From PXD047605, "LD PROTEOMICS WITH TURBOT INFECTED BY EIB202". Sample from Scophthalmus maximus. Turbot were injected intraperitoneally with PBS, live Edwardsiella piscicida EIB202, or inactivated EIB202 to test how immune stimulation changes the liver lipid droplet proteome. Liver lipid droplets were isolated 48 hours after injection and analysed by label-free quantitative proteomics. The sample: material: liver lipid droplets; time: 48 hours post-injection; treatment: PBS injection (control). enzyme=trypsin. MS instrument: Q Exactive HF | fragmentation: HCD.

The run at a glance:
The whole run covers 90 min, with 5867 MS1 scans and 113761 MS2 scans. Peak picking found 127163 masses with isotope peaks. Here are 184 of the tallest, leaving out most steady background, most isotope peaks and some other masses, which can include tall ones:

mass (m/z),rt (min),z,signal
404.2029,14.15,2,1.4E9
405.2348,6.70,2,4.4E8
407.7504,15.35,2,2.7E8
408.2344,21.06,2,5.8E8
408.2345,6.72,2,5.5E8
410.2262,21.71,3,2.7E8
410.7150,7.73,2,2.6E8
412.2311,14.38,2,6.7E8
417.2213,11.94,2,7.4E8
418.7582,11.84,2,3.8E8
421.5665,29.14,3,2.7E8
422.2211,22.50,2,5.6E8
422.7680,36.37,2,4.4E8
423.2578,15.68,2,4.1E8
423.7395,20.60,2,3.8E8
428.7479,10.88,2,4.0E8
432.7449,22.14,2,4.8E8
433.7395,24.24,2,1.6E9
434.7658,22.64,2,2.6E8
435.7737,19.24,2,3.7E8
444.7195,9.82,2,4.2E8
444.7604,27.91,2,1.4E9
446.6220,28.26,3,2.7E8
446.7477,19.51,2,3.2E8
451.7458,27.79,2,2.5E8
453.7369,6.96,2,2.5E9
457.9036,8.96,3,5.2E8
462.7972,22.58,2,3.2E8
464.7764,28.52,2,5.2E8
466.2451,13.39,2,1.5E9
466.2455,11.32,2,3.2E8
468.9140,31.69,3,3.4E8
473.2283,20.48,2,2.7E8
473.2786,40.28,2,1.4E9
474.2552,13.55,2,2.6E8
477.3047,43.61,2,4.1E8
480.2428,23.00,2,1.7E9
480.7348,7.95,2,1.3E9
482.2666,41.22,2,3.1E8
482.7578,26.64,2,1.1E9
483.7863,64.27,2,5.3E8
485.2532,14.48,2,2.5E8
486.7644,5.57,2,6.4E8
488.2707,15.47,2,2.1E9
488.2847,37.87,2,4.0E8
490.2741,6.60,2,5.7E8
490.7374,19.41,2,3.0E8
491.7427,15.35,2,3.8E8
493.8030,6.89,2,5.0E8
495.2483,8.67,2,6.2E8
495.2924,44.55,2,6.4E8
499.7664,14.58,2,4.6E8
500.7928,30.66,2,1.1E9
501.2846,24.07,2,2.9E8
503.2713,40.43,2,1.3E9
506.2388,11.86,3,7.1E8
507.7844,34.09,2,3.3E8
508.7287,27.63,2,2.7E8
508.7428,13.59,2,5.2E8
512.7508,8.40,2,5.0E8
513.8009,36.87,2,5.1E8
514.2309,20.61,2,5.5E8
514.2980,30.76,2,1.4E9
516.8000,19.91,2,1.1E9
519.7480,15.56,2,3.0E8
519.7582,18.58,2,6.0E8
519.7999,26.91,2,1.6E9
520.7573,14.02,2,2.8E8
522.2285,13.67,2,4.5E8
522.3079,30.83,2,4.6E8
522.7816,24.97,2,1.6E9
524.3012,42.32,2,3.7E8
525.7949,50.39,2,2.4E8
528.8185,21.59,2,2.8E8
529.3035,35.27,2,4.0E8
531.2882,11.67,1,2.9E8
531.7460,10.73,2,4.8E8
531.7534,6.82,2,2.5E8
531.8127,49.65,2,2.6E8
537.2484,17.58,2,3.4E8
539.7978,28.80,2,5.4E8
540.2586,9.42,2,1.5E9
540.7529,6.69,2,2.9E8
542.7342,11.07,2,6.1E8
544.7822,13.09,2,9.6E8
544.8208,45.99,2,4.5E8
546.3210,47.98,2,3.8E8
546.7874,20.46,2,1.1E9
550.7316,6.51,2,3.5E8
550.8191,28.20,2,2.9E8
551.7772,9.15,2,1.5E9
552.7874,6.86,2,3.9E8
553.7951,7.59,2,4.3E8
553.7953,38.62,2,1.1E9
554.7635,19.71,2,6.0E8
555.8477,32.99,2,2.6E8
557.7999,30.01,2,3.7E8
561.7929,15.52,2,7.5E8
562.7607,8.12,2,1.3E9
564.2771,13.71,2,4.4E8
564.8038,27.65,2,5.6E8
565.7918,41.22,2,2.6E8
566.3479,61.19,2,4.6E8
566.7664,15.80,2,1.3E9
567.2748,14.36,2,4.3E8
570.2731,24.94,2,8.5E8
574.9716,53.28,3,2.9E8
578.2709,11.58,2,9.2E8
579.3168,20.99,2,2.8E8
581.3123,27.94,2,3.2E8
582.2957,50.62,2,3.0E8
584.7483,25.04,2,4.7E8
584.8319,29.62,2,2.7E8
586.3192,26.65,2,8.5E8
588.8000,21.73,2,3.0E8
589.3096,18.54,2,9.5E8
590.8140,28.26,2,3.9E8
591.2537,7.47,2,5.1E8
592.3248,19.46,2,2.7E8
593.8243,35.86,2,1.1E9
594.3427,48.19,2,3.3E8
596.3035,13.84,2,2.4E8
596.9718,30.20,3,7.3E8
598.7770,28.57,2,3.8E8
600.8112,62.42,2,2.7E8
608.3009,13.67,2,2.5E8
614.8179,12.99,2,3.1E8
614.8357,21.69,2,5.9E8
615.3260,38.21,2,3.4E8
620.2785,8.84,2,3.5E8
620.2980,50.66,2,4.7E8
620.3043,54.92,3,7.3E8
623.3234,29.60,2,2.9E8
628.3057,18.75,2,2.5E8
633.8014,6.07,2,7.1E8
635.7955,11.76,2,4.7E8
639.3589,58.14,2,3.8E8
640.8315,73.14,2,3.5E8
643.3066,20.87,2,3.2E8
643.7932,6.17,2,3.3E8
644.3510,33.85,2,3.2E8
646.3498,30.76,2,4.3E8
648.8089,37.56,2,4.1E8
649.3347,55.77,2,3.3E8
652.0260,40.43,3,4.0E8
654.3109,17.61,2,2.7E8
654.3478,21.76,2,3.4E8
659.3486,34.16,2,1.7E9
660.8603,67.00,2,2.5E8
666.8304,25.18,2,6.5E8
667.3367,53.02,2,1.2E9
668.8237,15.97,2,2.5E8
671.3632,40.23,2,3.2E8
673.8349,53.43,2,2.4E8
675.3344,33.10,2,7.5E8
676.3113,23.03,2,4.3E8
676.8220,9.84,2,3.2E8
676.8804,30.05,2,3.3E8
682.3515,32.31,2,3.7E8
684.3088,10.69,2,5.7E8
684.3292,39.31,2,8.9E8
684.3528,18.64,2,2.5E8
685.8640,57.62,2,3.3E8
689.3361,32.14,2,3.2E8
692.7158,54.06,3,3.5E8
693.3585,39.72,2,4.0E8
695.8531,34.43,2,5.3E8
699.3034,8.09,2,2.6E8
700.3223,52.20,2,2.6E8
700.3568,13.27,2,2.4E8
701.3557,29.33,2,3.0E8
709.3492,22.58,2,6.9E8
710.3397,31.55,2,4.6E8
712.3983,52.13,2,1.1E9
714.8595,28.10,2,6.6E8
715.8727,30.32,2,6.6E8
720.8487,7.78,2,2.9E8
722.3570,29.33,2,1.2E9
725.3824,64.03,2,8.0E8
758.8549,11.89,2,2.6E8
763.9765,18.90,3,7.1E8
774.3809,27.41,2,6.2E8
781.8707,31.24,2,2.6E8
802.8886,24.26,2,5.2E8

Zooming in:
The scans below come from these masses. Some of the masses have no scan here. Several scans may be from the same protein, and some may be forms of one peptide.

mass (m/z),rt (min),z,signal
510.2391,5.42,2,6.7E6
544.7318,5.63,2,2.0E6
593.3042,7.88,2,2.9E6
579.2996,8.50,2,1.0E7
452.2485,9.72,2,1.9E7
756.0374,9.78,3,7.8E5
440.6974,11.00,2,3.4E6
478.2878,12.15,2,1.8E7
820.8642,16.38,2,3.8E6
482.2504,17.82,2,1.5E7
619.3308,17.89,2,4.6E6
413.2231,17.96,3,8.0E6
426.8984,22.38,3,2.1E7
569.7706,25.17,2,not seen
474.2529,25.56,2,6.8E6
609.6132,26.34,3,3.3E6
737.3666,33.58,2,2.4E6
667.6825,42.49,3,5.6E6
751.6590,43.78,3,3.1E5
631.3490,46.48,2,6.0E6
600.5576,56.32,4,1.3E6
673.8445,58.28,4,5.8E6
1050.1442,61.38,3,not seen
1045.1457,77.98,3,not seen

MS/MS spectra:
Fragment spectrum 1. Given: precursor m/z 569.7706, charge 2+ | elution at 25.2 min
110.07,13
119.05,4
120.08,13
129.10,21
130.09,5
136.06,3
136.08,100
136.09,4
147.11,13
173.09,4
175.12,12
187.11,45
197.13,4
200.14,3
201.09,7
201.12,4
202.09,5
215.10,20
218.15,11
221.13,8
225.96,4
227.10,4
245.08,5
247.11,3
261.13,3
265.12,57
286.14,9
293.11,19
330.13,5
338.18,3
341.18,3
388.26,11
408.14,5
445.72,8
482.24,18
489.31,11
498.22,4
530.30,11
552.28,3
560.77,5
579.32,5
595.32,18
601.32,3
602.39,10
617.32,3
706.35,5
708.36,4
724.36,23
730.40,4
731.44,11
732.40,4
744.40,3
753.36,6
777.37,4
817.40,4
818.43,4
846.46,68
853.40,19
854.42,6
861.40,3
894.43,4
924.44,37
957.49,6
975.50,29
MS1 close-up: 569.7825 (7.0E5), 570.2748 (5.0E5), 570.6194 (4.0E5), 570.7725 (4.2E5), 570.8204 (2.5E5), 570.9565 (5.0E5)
Top hit: DVAEEIGSYR (0.99)
Protein: Spectrin beta chain (SPTBN1, A0A8D3CHJ4)
Ion assignments: 175.12 (y1+), 338.18 (y2+), 482.24 (y4+), 595.32 (y5+), 724.36 (y6+), 853.40 (y7+), 924.44 (y8+), 215.10 (b2+), 286.14 (b3+), 706.35 (y6-H2O+), 187.11 (a2+), 560.77 (precursor-H2O++), 173.09 (int(AE-CO)), 201.09 (int(AE)), 330.13 (int(AEE)), 136.08 (Y immonium)

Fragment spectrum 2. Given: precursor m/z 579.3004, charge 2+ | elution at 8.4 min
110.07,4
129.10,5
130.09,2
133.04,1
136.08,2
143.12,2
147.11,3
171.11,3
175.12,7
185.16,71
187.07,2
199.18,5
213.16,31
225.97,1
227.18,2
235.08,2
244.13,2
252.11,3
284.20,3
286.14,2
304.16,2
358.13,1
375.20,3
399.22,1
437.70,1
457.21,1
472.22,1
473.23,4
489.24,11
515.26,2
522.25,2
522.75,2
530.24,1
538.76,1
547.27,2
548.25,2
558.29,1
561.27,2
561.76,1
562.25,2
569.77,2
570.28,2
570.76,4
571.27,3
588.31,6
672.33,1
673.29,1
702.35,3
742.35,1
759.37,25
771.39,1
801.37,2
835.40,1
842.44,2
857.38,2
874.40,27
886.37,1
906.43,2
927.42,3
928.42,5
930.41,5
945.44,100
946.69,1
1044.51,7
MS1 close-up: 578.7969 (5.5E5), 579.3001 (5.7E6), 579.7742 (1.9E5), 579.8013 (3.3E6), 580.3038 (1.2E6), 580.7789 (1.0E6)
Top hit: LVADGNVNAER (0.99)
Protein: Spectrin beta chain (SPTBN1, A0A8D3CHJ4)
Ion assignments: 175.12 (y1+), 304.16 (y2+), 375.20 (y3+), 489.24 (y4+), 588.31 (y5+), 702.35 (y6+), 759.37 (y7+), 874.40 (y8+), 437.70 (y8++), 945.44 (y9+), 473.23 (y9++), 1044.51 (y10+), 522.75 (y10++), 213.16 (b2+), 284.20 (b3+), 399.22 (b4+), 472.22 (y4-NH3+), 286.14 (y5-NH3++), 742.35 (y7-NH3+), 927.42 (y9-H2O+), 185.16 (a2+), 143.12 (int(VA-CO)), 171.11 (int(VA)), 187.07 (int(AD)), 358.13 (int(ADGN))

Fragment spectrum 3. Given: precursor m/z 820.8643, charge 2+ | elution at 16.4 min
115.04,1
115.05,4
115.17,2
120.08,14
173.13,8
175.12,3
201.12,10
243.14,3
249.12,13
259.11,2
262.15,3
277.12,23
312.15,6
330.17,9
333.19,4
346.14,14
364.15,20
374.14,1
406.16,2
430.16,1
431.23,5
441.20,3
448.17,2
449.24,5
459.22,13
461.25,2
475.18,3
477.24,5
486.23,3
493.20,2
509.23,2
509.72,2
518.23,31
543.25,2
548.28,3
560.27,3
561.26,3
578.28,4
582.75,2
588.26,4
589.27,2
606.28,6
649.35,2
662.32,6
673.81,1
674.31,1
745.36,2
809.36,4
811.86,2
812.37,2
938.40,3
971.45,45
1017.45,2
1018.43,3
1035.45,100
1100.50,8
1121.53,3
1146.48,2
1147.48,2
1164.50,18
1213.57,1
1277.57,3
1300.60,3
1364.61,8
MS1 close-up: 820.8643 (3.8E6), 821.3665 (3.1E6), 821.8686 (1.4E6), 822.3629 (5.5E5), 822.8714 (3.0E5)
Top hit: FESLEPEM(ox)NSQASR (0.99)
Protein: Spectrin beta chain (SPTBN1, A0A8D3CHJ4)
Ion assignments: 175.12 (y1+), 262.15 (y2+), 333.19 (y3+), 461.25 (y4+), 548.28 (y5+), 662.32 (y6+), 809.36 (y7+), 938.40 (y8+), 1035.45 (y9+), 518.23 (y9++), 1164.50 (y10+), 582.75 (y10++), 1277.57 (y11+), 1364.61 (y12+), 277.12 (b2+), 364.15 (b3+), 477.24 (b4+), 606.28 (b5+), 745.36 (y7-CH4SO+), 971.45 (y9-CH4SO+), 1017.45 (y9-H2O+), 1018.43 (y9-NH3+), 486.23 (y9-CH4SO++), 509.23 (y9-H2O++), 1100.50 (y10-CH4SO+), 1146.48 (y10-H2O+), 673.81 (y12-H2O++), 259.11 (b2-H2O+), 346.14 (b3-H2O+), 459.22 (b4-H2O+), 588.26 (b5-H2O+), 249.12 (a2+), 449.24 (a4+), 578.28 (a5+), 811.86 (precursor-H2O++), 173.13 (int(SL-CO)), 201.12 (int(SL)), 312.15 (int(ESL-H2O)), 330.17 (int(ESL)), 374.14 (int(PEM(ox))), 120.08 (F immonium), 674.31 (y12-H2O++ iso1), 812.37 (precursor-H2O++ iso1), 1147.48 (y10-H2O+ iso1)

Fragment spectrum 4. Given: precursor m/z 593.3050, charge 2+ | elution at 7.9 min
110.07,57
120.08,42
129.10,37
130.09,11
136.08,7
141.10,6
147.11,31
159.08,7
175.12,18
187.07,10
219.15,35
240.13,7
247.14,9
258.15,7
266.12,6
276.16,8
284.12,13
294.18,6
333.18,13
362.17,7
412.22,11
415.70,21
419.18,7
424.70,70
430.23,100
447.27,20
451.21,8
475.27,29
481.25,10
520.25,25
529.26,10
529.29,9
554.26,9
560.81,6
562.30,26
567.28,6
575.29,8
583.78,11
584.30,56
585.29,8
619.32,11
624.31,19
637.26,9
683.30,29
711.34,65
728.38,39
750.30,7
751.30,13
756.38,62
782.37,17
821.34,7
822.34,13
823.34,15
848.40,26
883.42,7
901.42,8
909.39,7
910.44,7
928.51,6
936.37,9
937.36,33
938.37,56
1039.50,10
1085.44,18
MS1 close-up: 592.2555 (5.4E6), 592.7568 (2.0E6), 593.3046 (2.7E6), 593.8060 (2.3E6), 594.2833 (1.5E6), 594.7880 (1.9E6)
Top hit: (pyro)-QLIHSGHPGEK (0.99)
Protein: Spectrin beta chain (SPTBN1, A0A8D3CHJ4)
Ion assignments: 147.11 (y1+), 276.16 (y2+), 333.18 (y3+), 430.23 (y4+), 567.28 (y5+), 624.31 (y6+), 711.34 (y7+), 848.40 (y8+), 424.70 (y8++), 481.25 (y9++), 475.27 (b4+), 562.30 (b5+), 619.32 (b6+), 756.38 (b7+), 1039.50 (b10+), 520.25 (b10++), 129.10 (y1-H2O+), 130.09 (y1-NH3+), 258.15 (y2-H2O+), 412.22 (y4-H2O+), 415.70 (y8-H2O++), 447.27 (a4+), 728.38 (a7+), 584.30 (precursor-H2O++), 159.08 (int(GE-CO)), 187.07 (int(GE)), 284.12 (int(PGE)), 419.18 (int(HSGH)), 110.07 (H immonium)

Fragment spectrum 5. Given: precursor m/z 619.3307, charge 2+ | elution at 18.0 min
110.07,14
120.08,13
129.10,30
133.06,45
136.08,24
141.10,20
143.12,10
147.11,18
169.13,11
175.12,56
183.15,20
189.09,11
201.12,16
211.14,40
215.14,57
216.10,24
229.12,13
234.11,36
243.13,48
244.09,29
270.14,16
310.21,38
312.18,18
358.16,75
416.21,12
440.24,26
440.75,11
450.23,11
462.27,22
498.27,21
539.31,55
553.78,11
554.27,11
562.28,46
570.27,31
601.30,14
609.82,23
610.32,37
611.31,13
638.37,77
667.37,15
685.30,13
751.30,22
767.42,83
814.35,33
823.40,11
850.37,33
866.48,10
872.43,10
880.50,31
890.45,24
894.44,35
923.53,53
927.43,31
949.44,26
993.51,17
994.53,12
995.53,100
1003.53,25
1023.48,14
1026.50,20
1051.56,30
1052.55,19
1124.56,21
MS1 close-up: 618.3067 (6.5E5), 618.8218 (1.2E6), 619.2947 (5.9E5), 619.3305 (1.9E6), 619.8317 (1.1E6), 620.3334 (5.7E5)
Top hit: LEDLEVVQHR (0.99)
Protein: Spectrin beta chain (SPTBN1, A0A8D3CHJ4)
Ion assignments: 175.12 (y1+), 312.18 (y2+), 440.24 (y3+), 539.31 (y4+), 638.37 (y5+), 767.42 (y6+), 880.50 (y7+), 440.75 (y7++), 995.53 (y8+), 498.27 (y8++), 1124.56 (y9+), 243.13 (b2+), 358.16 (b3+), 554.27 (y9-NH3++), 215.14 (a2+), 610.32 (precursor-H2O++), 201.12 (int(DL-CO)), 229.12 (int(DL)), 110.07 (H immonium)

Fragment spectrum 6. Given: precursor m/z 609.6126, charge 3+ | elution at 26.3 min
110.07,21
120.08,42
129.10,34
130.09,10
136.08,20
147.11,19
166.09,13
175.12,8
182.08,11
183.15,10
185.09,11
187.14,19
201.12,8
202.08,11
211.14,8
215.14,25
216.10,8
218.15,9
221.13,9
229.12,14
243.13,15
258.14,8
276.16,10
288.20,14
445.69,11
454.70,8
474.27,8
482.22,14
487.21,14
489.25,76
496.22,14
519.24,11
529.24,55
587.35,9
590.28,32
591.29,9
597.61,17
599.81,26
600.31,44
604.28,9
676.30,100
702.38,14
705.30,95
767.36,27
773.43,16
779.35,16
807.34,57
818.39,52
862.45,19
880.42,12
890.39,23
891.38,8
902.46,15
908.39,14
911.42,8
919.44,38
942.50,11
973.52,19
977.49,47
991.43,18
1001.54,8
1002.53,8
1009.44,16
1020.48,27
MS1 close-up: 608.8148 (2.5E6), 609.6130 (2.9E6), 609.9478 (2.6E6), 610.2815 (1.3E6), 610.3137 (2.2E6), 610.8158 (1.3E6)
Top hit: RQEDFMTTLDANEEK (0.99)
Protein: Spectrin beta chain (SPTBN1, A0A8D3CHJ4)
Ion assignments: 147.11 (y1+), 276.16 (y2+), 519.24 (y4+), 590.28 (y5+), 705.30 (y6+), 818.39 (y7+), 919.44 (y8+), 1020.48 (y9+), 529.24 (b4+), 676.30 (b5+), 807.34 (b6+), 908.39 (b7+), 454.70 (b7++), 1009.44 (b8+), 129.10 (y1-H2O+), 130.09 (y1-NH3+), 258.14 (y2-H2O+), 890.39 (b7-H2O+), 445.69 (b7-H2O++), 991.43 (b8-H2O+), 496.22 (b8-H2O++), 779.35 (a6+), 187.14 (int(TL-CO)), 201.12 (int(LD-CO)), 215.14 (int(TL)), 229.12 (int(LD)), 120.08 (F immonium)

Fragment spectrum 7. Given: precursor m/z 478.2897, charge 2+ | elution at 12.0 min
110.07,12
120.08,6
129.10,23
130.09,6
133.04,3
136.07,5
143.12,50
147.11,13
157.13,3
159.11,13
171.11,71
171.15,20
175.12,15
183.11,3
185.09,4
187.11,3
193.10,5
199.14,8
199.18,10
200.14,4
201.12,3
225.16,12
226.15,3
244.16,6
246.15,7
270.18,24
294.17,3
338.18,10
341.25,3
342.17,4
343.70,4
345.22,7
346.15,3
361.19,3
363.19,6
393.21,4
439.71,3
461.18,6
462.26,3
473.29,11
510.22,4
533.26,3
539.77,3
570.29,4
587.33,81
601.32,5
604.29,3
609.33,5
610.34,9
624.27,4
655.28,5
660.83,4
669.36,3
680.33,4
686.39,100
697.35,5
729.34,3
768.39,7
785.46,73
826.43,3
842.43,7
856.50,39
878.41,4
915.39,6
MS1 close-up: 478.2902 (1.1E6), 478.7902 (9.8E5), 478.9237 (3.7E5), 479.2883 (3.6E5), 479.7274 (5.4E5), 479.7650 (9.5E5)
Top hit: VAVVNQVAR (0.99)
Protein: Spectrin beta chain (SPTBN1, A0A8D3CHJ4)
Ion assignments: 175.12 (y1+), 246.15 (y2+), 345.22 (y3+), 473.29 (y4+), 587.33 (y5+), 294.17 (y5++), 686.39 (y6+), 343.70 (y6++), 785.46 (y7+), 856.50 (y8+), 171.11 (b2+), 270.18 (b3+), 669.36 (y6-NH3+), 143.12 (a2+), 171.15 (int(VV-CO)), 199.14 (int(VV))

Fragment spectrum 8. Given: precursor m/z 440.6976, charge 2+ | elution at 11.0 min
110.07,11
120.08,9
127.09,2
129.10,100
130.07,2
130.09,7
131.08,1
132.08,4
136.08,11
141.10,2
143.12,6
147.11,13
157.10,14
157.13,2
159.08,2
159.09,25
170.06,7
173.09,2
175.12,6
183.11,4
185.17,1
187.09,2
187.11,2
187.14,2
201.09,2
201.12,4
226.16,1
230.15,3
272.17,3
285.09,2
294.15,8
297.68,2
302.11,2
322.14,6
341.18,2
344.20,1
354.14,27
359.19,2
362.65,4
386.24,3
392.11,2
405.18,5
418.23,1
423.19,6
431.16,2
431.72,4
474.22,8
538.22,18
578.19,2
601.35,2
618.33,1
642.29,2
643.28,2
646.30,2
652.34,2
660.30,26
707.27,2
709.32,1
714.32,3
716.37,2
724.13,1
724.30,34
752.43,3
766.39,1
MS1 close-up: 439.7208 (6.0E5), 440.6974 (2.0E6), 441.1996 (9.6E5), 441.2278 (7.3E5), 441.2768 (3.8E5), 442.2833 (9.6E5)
Top hit: GVWDEM(ox)K (0.99)
Protein: Spectrin beta chain (SPTBN1, A0A8D3CHJ4)
Ion assignments: 147.11 (y1+), 294.15 (y2+), 423.19 (y3+), 538.22 (y4+), 724.30 (y5+), 362.65 (y5++), 157.10 (b2+), 130.09 (y1-NH3+), 230.15 (y2-CH4SO+), 359.19 (y3-CH4SO+), 405.18 (y3-H2O+), 474.22 (y4-CH4SO+), 660.30 (y5-CH4SO+), 707.27 (y5-NH3+), 354.14 (y5-NH3++), 129.10 (a2+), 302.11 (int(WD)), 392.11 (int(DEM(ox))), 431.16 (int(WDE)), 159.09 (W immonium)

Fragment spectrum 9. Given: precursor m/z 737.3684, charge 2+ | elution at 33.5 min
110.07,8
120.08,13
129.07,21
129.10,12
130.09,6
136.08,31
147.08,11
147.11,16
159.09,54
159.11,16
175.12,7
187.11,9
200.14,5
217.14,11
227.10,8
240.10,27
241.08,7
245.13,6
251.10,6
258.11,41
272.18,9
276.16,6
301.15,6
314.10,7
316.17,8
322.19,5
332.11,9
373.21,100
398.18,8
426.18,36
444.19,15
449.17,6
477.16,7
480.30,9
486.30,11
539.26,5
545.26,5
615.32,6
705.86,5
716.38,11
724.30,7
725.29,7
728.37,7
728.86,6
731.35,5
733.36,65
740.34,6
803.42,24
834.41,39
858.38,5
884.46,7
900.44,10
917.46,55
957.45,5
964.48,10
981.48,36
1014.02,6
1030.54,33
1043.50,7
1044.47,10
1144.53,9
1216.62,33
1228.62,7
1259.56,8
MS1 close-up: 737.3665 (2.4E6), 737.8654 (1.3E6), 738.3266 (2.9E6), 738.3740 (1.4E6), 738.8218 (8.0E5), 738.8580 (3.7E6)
Top hit: EQWLNSTEIPEK (0.99)
Protein: Spectrin beta chain (SPTBN1, A0A8D3CHJ4)
Ion assignments: 147.11 (y1+), 276.16 (y2+), 373.21 (y3+), 486.30 (y4+), 716.38 (y6+), 803.42 (y7+), 917.46 (y8+), 1030.54 (y9+), 1216.62 (y10+), 258.11 (b2+), 444.19 (b3+), 129.10 (y1-H2O+), 130.09 (y1-NH3+), 900.44 (y8-NH3+), 240.10 (b2-H2O+), 241.08 (b2-NH3+), 426.18 (b3-H2O+), 539.26 (b4-H2O+), 740.34 (b6-H2O+), 728.37 (precursor-H2O++), 728.86 (precursor-NH3++), 227.10 (int(PE)), 159.09 (W immonium)
Further peaks fit a co-eluting peptide: ESDYFTPQGEFR, 2+, precursor 738.32. Ions: 175.12 (y1+), 322.19 (y2+), 332.11 (b3+), 733.36 (y6+), 834.41 (y7+), 981.48 (y8+)

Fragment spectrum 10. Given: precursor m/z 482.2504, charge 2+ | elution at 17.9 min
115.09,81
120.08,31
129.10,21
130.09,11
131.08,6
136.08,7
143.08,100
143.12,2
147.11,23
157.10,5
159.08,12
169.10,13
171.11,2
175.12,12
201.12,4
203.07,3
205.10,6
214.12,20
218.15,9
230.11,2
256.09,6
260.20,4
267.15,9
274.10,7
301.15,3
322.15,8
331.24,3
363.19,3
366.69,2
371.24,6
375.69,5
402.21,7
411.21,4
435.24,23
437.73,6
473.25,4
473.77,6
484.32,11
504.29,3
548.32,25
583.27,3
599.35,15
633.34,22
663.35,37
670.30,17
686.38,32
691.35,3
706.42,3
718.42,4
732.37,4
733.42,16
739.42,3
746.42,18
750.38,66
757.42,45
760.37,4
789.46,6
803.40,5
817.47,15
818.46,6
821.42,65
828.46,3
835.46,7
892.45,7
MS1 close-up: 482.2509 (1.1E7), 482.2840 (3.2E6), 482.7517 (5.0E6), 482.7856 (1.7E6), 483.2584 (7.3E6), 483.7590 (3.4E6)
Top hit: AAASDLLM(ox)R (0.99)
Protein: Spectrin beta chain (SPTBN1, A0A8D3CHJ4)
Ion assignments: 175.12 (y1+), 322.15 (y2+), 435.24 (y3+), 548.32 (y4+), 663.35 (y5+), 750.38 (y6+), 375.69 (y6++), 821.42 (y7+), 411.21 (y7++), 892.45 (y8+), 143.08 (b2+), 214.12 (b3+), 301.15 (b4+), 371.24 (y3-CH4SO+), 484.32 (y4-CH4SO+), 599.35 (y5-CH4SO+), 686.38 (y6-CH4SO+), 732.37 (y6-H2O+), 366.69 (y6-H2O++), 757.42 (y7-CH4SO+), 803.40 (y7-H2O+), 402.21 (y7-H2O++), 828.46 (y8-CH4SO+), 437.73 (y8-H2O++), 115.09 (a2+), 473.25 (precursor-H2O++), 131.08 (int(AS-CO)), 159.08 (int(AS)), 203.07 (int(SD)), 230.11 (int(AAS)), 256.09 (int(ASD-H2O)), 274.10 (int(ASD))

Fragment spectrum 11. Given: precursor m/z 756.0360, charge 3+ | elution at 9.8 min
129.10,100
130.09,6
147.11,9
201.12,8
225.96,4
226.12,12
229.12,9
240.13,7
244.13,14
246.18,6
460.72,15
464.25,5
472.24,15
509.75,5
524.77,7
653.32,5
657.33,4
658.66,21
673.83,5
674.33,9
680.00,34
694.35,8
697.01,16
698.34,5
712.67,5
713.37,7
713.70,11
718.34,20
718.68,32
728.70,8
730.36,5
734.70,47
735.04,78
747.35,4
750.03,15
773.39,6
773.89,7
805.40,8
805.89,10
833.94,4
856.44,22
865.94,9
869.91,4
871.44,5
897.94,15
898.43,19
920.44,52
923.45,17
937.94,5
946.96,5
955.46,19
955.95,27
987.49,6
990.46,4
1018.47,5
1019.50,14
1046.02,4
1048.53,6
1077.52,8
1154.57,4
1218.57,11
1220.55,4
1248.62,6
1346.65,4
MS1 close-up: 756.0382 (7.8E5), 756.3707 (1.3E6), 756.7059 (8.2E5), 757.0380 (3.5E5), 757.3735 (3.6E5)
Top hit: IDKDGQTLM(ox)AEKPETEAM(ox)VK (0.99)
Protein: Spectrin beta chain (SPTBN1, A0A8D3CHJ4)
Ion assignments: 147.11 (y1+), 246.18 (y2+), 464.25 (y4+), 694.35 (y6+), 920.44 (y8+), 460.72 (y8++), 1048.53 (y9+), 524.77 (y9++), 1248.62 (y11+), 698.34 (y12++), 805.40 (y14++), 897.94 (y16++), 955.46 (y17++), 1019.50 (y18++), 680.00 (y18+++), 718.34 (y19+++), 229.12 (b2+), 472.24 (b4+), 657.33 (b6+), 871.44 (b8+), 509.75 (b9++), 1218.57 (b11+), 1346.65 (b12+), 673.83 (b12++), 129.10 (y1-H2O+), 130.09 (y1-NH3+), 856.44 (y8-CH4SO+), 773.39 (y14-CH4SO++), 865.94 (y16-CH4SO++), 923.45 (y17-CH4SO++), 987.49 (y18-CH4SO++), 1154.57 (b11-CH4SO+), 713.37 (b13-H2O++), 201.12 (a2+), 734.70 (precursor-CH4SO+++), 750.03 (precursor-H2O+++), 718.68 (y19+++ iso1), 735.04 (precursor-CH4SO+++ iso1), 773.89 (y14-CH4SO++ iso1), 955.95 (y17++ iso1)

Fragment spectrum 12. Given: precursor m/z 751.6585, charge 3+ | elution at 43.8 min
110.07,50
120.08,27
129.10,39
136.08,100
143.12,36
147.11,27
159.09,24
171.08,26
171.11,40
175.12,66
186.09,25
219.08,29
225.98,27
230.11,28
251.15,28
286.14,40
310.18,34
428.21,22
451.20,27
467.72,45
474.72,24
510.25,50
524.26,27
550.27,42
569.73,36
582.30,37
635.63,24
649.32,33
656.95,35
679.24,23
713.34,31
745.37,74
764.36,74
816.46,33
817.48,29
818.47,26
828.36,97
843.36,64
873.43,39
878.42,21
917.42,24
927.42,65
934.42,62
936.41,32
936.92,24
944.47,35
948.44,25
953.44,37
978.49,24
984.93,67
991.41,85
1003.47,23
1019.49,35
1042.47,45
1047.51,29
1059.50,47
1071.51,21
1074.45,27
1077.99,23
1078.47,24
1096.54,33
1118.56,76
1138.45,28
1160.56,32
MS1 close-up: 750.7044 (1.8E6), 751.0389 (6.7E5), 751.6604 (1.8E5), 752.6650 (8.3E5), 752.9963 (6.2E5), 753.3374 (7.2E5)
Top hit: DMGEM(ox)VTQGQTDAQYM(ox)FLR (0.50) / DM(ox)GEMVTQGQTDAQYM(ox)FLR (0.40)
The doubt is over which residue is modified.
Protein: Spectrin beta chain (SPTBN1, A0A8D3CHJ4)
Ion assignments for the leading candidate: 175.12 (y1+), 582.30 (y4+), 745.37 (y5+), 873.43 (y6+), 944.47 (y7+), 1059.50 (y8+), 1160.56 (y9+), 679.24 (b6+), 1042.47 (y8-NH3+), 1096.54 (y9-CH4SO+), 219.08 (a2+), 120.08 (F immonium), 136.08 (Y immonium)

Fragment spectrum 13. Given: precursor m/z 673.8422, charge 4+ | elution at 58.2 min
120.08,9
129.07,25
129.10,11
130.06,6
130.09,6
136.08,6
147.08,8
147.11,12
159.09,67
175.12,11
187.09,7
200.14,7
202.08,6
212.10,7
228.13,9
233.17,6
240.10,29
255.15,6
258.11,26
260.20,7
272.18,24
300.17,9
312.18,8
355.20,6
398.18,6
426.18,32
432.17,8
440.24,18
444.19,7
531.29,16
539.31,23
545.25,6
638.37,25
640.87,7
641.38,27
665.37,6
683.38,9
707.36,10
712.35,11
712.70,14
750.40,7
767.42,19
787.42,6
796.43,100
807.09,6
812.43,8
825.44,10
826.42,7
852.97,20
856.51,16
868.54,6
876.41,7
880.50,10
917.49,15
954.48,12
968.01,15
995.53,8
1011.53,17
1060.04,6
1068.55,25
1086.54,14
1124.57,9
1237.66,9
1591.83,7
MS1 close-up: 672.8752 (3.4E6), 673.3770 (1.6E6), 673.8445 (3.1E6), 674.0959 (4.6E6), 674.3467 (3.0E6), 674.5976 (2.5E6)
Against scan 9, the neutral mass is about 1218.62 Da heavier. Shared peaks include scan 9's b2+ and b3+. Shifted by that mass: scan 9's y3+ to 1591.83 (y13+ here).
Top hit: EQWLNSTEIPEKLEDLEVVQHR (0.99)
Protein: Spectrin beta chain (SPTBN1, A0A8D3CHJ4)
Ion assignments: 175.12 (y1+), 312.18 (y2+), 440.24 (y3+), 539.31 (y4+), 638.37 (y5+), 767.42 (y6+), 880.50 (y7+), 995.53 (y8+), 1124.57 (y9+), 1237.66 (y10+), 683.38 (y11++), 1591.83 (y13+), 796.43 (y13++), 531.29 (y13+++), 852.97 (y14++), 917.49 (y15++), 968.01 (y16++), 1011.53 (y17++), 1068.55 (y18++), 712.70 (y18+++), 750.40 (y19+++), 812.43 (y20+++), 258.11 (b2+), 444.19 (b3+), 787.42 (y13-H2O++), 1060.04 (y18-NH3++), 240.10 (b2-H2O+), 426.18 (b3-H2O+), 954.48 (b16-H2O++), 202.08 (int(NS)), 228.13 (int(LN)), 272.18 (int(WL-CO)), 300.17 (int(WL)), 355.20 (int(PEK)), 712.35 (int(PEKLED)), 159.09 (W immonium)

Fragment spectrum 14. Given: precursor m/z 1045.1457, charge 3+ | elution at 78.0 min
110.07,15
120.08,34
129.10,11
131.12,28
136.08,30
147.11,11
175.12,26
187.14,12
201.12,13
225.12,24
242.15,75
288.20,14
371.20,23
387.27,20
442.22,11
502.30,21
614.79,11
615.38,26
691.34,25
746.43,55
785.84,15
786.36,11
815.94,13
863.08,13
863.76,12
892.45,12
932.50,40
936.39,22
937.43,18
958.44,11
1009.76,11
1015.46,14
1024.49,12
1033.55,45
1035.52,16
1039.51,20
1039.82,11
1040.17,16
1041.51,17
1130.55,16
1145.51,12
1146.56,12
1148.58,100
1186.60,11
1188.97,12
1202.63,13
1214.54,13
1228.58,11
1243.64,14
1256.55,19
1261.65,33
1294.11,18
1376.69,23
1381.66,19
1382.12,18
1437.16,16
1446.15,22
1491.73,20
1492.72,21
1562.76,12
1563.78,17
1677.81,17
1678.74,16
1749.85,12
Top hit: LQEAC(cam)NQHQFQADADDIDTWMLDVLR with an M+1 precursor (0.99)
Protein: Spectrin beta chain (SPTBN1, A0A8D3CHJ4)
Ion assignments: 175.12 (y1+), 288.20 (y2+), 387.27 (y3+), 502.30 (y4+), 615.38 (y5+), 746.43 (y6+), 932.50 (y7+), 1033.55 (y8+), 1148.58 (y9+), 1261.65 (y10+), 1376.69 (y11+), 1491.73 (y12+), 1562.76 (y13+), 1677.81 (y14+), 1446.15 (y24++), 242.15 (b2+), 371.20 (b3+), 442.22 (b4+), 1256.55 (b10+), 785.84 (b13++), 936.39 (b16++), 1243.64 (y10-H2O+), 225.12 (b2-NH3+), 110.07 (H immonium), 120.08 (F immonium), 1492.72 (y12+ iso1), 1563.78 (y13+ iso1)

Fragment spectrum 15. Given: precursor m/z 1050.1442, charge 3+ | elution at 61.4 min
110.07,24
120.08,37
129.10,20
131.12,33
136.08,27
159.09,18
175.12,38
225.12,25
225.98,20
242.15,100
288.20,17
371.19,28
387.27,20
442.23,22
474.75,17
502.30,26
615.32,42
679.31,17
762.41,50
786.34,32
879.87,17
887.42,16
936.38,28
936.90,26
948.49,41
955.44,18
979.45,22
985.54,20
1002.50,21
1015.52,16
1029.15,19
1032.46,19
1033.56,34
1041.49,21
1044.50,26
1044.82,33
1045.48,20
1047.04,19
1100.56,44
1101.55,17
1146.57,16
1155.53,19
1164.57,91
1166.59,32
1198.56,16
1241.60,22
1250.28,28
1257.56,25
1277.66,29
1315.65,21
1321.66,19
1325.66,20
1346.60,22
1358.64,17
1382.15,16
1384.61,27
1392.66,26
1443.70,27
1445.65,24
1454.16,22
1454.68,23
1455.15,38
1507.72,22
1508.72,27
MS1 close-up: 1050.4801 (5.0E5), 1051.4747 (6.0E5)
Top hit: LQEAC(cam)NQHQFQADADDIDTWM(ox)LDVLR (0.99)
Protein: Spectrin beta chain (SPTBN1, A0A8D3CHJ4)
Ion assignments: 175.12 (y1+), 288.20 (y2+), 387.27 (y3+), 502.30 (y4+), 762.41 (y6+), 948.49 (y7+), 474.75 (y7++), 1164.57 (y9+), 1277.66 (y10+), 1392.66 (y11+), 1507.72 (y12+), 1454.16 (y24++), 242.15 (b2+), 371.19 (b3+), 442.23 (b4+), 1384.61 (b11+), 936.38 (b16++), 985.54 (y8-CH4SO+), 1146.57 (y9-H2O+), 1445.65 (y24-NH3++), 225.12 (b2-NH3+), 110.07 (H immonium), 120.08 (F immonium), 159.09 (W immonium), 1508.72 (y12+ iso1)

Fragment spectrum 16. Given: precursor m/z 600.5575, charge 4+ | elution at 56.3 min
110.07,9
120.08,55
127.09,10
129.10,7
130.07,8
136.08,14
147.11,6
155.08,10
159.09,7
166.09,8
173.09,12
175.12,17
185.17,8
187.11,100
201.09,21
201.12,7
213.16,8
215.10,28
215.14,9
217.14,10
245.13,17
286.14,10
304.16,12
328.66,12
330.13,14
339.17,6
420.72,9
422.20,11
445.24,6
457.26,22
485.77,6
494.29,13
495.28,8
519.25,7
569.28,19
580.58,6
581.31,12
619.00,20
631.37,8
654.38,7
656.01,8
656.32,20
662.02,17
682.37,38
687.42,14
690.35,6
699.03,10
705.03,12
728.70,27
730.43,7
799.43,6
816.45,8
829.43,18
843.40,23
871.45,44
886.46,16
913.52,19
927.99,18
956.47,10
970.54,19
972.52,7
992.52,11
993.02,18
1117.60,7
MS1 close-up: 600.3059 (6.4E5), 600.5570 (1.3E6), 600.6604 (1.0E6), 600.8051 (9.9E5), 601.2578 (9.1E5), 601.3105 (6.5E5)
Top hit: DVAEEIGSYRPLIDALHEQSR with an M+1 precursor (0.99)
Protein: Spectrin beta chain (SPTBN1, A0A8D3CHJ4)
Ion assignments: 175.12 (y1+), 519.25 (y4+), 656.32 (y5+), 328.66 (y5++), 420.72 (y7++), 799.43 (y13++), 871.45 (y15++), 581.31 (y15+++), 927.99 (y16++), 619.00 (y16+++), 992.52 (y17++), 662.02 (y17+++), 705.03 (y18+++), 728.70 (y19+++), 215.10 (b2+), 286.14 (b3+), 187.11 (a2+), 173.09 (int(AE-CO)), 201.09 (int(AE)), 330.13 (int(AEE)), 110.07 (H immonium), 136.08 (Y immonium), 993.02 (y17++ iso1)

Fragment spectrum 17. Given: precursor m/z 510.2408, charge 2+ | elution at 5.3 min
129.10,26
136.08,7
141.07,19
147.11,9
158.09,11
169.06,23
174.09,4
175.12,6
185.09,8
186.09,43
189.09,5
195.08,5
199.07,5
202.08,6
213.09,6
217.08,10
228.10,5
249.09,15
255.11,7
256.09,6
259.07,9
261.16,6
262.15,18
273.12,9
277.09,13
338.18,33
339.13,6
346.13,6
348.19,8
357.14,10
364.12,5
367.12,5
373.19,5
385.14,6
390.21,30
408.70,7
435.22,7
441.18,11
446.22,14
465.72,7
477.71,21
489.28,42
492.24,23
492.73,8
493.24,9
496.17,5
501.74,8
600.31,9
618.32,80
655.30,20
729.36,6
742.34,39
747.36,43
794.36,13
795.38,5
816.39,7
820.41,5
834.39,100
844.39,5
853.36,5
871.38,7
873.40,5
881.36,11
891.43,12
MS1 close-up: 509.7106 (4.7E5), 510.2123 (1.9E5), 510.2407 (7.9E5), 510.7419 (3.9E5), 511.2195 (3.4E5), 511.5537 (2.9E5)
Top hit: ANSEEVQSR (0.99)
Protein: Spectrin beta chain (SPTBN1, A0A8D3CHJ4)
Ion assignments: 175.12 (y1+), 262.15 (y2+), 390.21 (y3+), 489.28 (y4+), 618.32 (y5+), 747.36 (y6+), 834.39 (y7+), 186.09 (b2+), 273.12 (b3+), 373.19 (y3-NH3+), 600.31 (y5-H2O+), 729.36 (y6-H2O+), 816.39 (y7-H2O+), 408.70 (y7-H2O++), 465.72 (y8-H2O++), 169.06 (b2-NH3+), 255.11 (b3-H2O+), 256.09 (b3-NH3+), 385.14 (b4-NH3+), 158.09 (a2+), 174.09 (int(NS-CO)), 189.09 (int(SE-CO)), 199.07 (int(SE-H2O)), 202.08 (int(NS)), 217.08 (int(SE)), 346.13 (int(SEE))
Further peaks fit a co-eluting peptide: M(ox)ESYGSSGGK, 2+, precursor 509.71. Ions: 147.11 (y1+), 261.16 (y3+), 277.09 (b2+), 348.19 (y4+), 364.12 (b3+), 435.22 (y5+), 492.24 (y6+), 655.30 (y7+), 742.34 (y8+), 871.38 (y9+)

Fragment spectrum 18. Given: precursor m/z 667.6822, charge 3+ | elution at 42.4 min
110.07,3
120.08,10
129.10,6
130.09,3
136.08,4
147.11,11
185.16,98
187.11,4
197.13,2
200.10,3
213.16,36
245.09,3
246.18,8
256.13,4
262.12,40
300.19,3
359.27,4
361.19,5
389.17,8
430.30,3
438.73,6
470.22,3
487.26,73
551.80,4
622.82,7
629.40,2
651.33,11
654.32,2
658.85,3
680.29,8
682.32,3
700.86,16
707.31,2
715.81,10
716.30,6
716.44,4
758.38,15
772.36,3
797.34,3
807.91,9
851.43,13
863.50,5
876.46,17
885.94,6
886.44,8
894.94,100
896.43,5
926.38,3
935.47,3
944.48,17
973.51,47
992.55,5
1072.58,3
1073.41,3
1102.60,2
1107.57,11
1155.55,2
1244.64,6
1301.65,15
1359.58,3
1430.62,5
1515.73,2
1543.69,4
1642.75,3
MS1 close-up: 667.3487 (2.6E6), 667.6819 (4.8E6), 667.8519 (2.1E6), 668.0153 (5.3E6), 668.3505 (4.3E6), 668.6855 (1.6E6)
Top hit: IVSSVDVGHDEFSAQALVK (0.99)
Protein: Spectrin beta chain (SPTBN1, A0A8D3CHJ4)
Ion assignments: 147.11 (y1+), 246.18 (y2+), 359.27 (y3+), 430.30 (y4+), 629.40 (y6+), 716.44 (y7+), 863.50 (y8+), 992.55 (y9+), 1107.57 (y10+), 622.82 (y11++), 1301.65 (y12+), 651.33 (y12++), 700.86 (y13++), 1515.73 (y14+), 758.38 (y14++), 807.91 (y15++), 851.43 (y16++), 894.94 (y17++), 944.48 (y18++), 213.16 (b2+), 300.19 (b3+), 129.10 (y1-H2O+), 130.09 (y1-NH3+), 885.94 (y17-H2O++), 935.47 (y18-H2O++), 876.46 (b9-H2O+), 438.73 (b9-H2O++), 185.16 (a2+), 187.11 (int(VS)), 200.10 (int(AQ)), 389.17 (int(SSVD)), 110.07 (H immonium), 120.08 (F immonium), 886.44 (y17-H2O++ iso1)

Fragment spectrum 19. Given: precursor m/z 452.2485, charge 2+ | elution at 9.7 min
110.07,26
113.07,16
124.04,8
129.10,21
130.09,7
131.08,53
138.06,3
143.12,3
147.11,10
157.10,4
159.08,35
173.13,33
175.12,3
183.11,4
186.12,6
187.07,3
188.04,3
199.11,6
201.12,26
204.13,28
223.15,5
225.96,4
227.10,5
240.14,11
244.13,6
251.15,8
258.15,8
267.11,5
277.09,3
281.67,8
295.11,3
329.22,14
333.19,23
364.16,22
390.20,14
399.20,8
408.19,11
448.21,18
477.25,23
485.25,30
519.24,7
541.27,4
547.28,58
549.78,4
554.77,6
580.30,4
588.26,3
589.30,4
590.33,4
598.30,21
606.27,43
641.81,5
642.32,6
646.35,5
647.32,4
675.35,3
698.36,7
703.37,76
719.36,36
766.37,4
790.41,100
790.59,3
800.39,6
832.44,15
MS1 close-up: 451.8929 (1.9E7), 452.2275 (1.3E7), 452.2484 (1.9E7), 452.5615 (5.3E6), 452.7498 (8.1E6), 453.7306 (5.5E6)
Top hit: ISGVVDTGR (0.99)
Protein: Spectrin beta chain (SPTBN1, A0A8D3CHJ4)
Ion assignments: 175.12 (y1+), 333.19 (y3+), 448.21 (y4+), 547.28 (y5+), 646.35 (y6+), 703.37 (y7+), 790.41 (y8+), 201.12 (b2+), 258.15 (b3+), 183.11 (b2-H2O+), 240.14 (b3-H2O+), 173.13 (a2+), 244.13 (int(SGV))
Further peaks fit a co-eluting peptide: ASPEHIISEGEGK, 3+, precursor 451.89. Ions: 147.11 (y1+), 159.08 (b2+), 204.13 (y2+), 390.20 (y4+), 519.24 (y5+), 606.27 (y6+), 719.36 (y7+), 832.44 (y8+)

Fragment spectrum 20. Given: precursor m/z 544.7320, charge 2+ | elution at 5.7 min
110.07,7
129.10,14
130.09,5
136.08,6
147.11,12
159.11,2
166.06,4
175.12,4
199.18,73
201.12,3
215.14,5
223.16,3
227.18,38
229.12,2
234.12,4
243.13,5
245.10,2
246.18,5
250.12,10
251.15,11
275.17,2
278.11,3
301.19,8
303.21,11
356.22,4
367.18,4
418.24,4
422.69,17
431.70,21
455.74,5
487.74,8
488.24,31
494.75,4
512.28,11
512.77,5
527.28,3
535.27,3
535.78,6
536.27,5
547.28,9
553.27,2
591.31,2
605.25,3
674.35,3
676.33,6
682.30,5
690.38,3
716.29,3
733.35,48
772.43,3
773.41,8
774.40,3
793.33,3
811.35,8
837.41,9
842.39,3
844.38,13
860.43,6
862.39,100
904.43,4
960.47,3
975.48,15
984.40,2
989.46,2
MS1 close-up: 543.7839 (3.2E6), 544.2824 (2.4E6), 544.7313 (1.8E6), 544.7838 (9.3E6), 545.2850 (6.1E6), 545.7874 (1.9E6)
Top hit: NYEEDYQK (0.90)
Protein: Spectrin beta chain (SPTBN1, A0A8D3CHJ4)
Ion assignments: 147.11 (y1+), 275.17 (y2+), 553.27 (y4+), 682.30 (y5+), 811.35 (y6+), 278.11 (b2+), 129.10 (y1-H2O+), 130.09 (y1-NH3+), 793.33 (y6-H2O+), 250.12 (a2+), 136.08 (Y immonium)

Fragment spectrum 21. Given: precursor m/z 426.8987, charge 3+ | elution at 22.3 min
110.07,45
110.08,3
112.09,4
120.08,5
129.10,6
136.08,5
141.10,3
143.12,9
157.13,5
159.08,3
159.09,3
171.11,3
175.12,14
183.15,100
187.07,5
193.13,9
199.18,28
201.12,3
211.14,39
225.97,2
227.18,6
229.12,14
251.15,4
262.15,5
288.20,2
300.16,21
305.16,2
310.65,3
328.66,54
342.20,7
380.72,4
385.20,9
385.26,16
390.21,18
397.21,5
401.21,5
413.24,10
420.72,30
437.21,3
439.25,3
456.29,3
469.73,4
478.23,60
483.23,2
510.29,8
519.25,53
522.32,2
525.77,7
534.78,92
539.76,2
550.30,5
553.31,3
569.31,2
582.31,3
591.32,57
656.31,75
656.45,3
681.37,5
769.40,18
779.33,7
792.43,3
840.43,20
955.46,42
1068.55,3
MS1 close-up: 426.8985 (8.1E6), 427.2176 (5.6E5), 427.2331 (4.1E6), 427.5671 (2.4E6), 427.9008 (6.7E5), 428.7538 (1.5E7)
Top hit: PLIDALHEQSR (0.99)
Protein: Spectrin beta chain (SPTBN1, A0A8D3CHJ4)
Ion assignments: 175.12 (y1+), 262.15 (y2+), 390.21 (y3+), 519.25 (y4+), 656.31 (y5+), 328.66 (y5++), 769.40 (y6+), 385.20 (y6++), 840.43 (y7+), 420.72 (y7++), 955.46 (y8+), 478.23 (y8++), 1068.55 (y9+), 534.78 (y9++), 591.32 (y10++), 211.14 (b2+), 439.25 (b4+), 510.29 (b5+), 380.72 (b7++), 525.77 (y9-H2O++), 582.31 (y10-H2O++), 193.13 (b2-H2O+), 183.15 (a2+), 159.08 (int(DA-CO)), 187.07 (int(DA)), 199.18 (int(LI-CO)), 201.12 (int(ID-CO)), 227.18 (int(LI)), 229.12 (int(ID)), 251.15 (int(LH)), 300.16 (int(IDA)), 342.20 (int(LID)), 413.24 (int(LIDA)), 437.21 (int(DALH)), 110.07 (H immonium), 112.09 (R-NH3 immonium)

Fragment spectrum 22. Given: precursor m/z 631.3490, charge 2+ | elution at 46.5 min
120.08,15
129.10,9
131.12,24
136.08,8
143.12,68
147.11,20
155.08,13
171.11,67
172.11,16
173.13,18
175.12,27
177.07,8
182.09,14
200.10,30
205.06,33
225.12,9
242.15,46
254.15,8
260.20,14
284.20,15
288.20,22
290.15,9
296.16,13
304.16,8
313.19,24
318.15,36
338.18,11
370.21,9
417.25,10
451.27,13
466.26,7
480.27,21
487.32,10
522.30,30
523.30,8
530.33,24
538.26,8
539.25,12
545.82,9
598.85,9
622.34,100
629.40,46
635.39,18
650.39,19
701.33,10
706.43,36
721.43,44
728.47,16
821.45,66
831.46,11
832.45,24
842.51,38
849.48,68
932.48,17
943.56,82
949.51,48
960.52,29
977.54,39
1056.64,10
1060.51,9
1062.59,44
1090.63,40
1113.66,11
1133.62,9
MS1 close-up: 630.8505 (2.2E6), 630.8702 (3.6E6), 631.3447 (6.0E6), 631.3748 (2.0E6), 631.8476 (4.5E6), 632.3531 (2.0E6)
Top hit: QALQDALALYR (0.99)
Protein: Spectrin beta chain (SPTBN1, A0A8D3CHJ4)
Ion assignments: 175.12 (y1+), 338.18 (y2+), 451.27 (y3+), 522.30 (y4+), 635.39 (y5+), 706.43 (y6+), 821.45 (y7+), 949.51 (y8+), 1062.59 (y9+), 1133.62 (y10+), 200.10 (b2+), 313.19 (b3+), 932.48 (y8-NH3+), 466.26 (y8-H2O++), 182.09 (b2-H2O+), 296.16 (b3-NH3+), 538.26 (b5-H2O+), 539.25 (b5-NH3+), 172.11 (a2+), 622.34 (precursor-H2O++), 136.08 (Y immonium)
Further peaks fit a co-eluting peptide: AVLQQAYNILK, 2+, precursor 630.87. Ions: 147.11 (y1+), 171.11 (b2+), 260.20 (y2+), 284.20 (b3+), 487.32 (y4+), 650.39 (y5+), 721.43 (y6+), 849.48 (y7+), 977.54 (y8+), 1090.63 (y9+)

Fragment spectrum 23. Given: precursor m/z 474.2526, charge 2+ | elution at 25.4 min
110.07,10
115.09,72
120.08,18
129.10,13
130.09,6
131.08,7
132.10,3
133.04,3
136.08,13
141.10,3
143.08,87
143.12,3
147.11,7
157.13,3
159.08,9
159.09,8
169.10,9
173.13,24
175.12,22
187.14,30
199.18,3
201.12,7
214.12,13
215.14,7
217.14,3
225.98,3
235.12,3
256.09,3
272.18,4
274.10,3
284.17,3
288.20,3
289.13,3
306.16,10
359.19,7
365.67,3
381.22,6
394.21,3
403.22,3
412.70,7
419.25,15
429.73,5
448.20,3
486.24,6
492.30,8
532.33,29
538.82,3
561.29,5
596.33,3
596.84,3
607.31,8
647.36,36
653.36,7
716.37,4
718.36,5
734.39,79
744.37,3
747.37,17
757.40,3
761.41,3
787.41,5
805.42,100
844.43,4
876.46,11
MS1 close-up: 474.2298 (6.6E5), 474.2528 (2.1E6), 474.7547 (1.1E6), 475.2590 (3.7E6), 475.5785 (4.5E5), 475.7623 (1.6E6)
Relative to scan 10, this peptide measures about 16.00 Da lighter. Shared peaks include that scan's b2+, b3+ and y1+. Shifted by that mass: scan 10's y2+ to 306.16, y3+ to 419.25, y4+ to 532.33, y5+ to 647.36, y6+ to 734.39.
Top hit: AAASDLLMR (0.99)
Protein: Spectrin beta chain (SPTBN1, A0A8D3CHJ4)
Ion assignments: 175.12 (y1+), 306.16 (y2+), 419.25 (y3+), 532.33 (y4+), 647.36 (y5+), 734.39 (y6+), 805.42 (y7+), 403.22 (y7++), 876.46 (y8+), 143.08 (b2+), 214.12 (b3+), 289.13 (y2-NH3+), 716.37 (y6-H2O+), 787.41 (y7-H2O+), 394.21 (y7-H2O++), 429.73 (y8-H2O++), 115.09 (a2+), 131.08 (int(AS-CO)), 159.08 (int(AS)), 256.09 (int(ASD-H2O)), 274.10 (int(ASD))

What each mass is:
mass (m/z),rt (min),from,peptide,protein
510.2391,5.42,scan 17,ANSEEVQSR,SPTBN1
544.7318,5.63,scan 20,NYEEDYQK,SPTBN1
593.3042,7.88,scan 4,(pyro)-QLIHSGHPGEK,SPTBN1
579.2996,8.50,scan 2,LVADGNVNAER,SPTBN1
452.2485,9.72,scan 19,ISGVVDTGR,SPTBN1
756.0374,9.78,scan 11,IDKDGQTLM(ox)AEKPETEAM(ox)VK,SPTBN1
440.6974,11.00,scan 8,GVWDEM(ox)K,SPTBN1
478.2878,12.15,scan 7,VAVVNQVAR,SPTBN1
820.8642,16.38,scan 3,FESLEPEM(ox)NSQASR,SPTBN1
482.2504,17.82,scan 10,AAASDLLM(ox)R,SPTBN1
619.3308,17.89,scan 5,LEDLEVVQHR,SPTBN1
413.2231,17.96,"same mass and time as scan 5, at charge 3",LEDLEVVQHR,SPTBN1
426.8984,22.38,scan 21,PLIDALHEQSR,SPTBN1
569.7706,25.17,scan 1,DVAEEIGSYR,SPTBN1
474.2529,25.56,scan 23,AAASDLLMR,SPTBN1
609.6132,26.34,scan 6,RQEDFMTTLDANEEK,SPTBN1
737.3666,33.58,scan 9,EQWLNSTEIPEK,SPTBN1
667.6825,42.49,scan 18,IVSSVDVGHDEFSAQALVK,SPTBN1
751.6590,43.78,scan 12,DMGEM(ox)VTQGQTDAQYM(ox)FLR (site uncertain),SPTBN1
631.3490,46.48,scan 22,QALQDALALYR,SPTBN1
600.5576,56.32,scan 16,DVAEEIGSYRPLIDALHEQSR with an M+1 precursor,SPTBN1
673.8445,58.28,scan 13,EQWLNSTEIPEKLEDLEVVQHR,SPTBN1
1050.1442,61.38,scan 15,LQEAC(cam)NQHQFQADADDIDTWM(ox)LDVLR,SPTBN1
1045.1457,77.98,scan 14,LQEAC(cam)NQHQFQADADDIDTWMLDVLR with an M+1 precursor,SPTBN1

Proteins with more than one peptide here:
- Scans 1, 2, 3, 4, 5, 6, 7, 8, 9, 10, 11, 12, 13, 14, 15, 16, 17, 18, 19, 20, 21, 22 and 23: 21 peptides of Spectrin beta chain (SPTBN1, A0A8D3CHJ4). These scans cover residues 774-818, 822-842, 849-857, 877-887, 903-958, 1076-1082, 1147-1154, 1157-1175, 1244-1267, 1269-1279, 1296-1304 and 1367-1386 of its 2381 residues.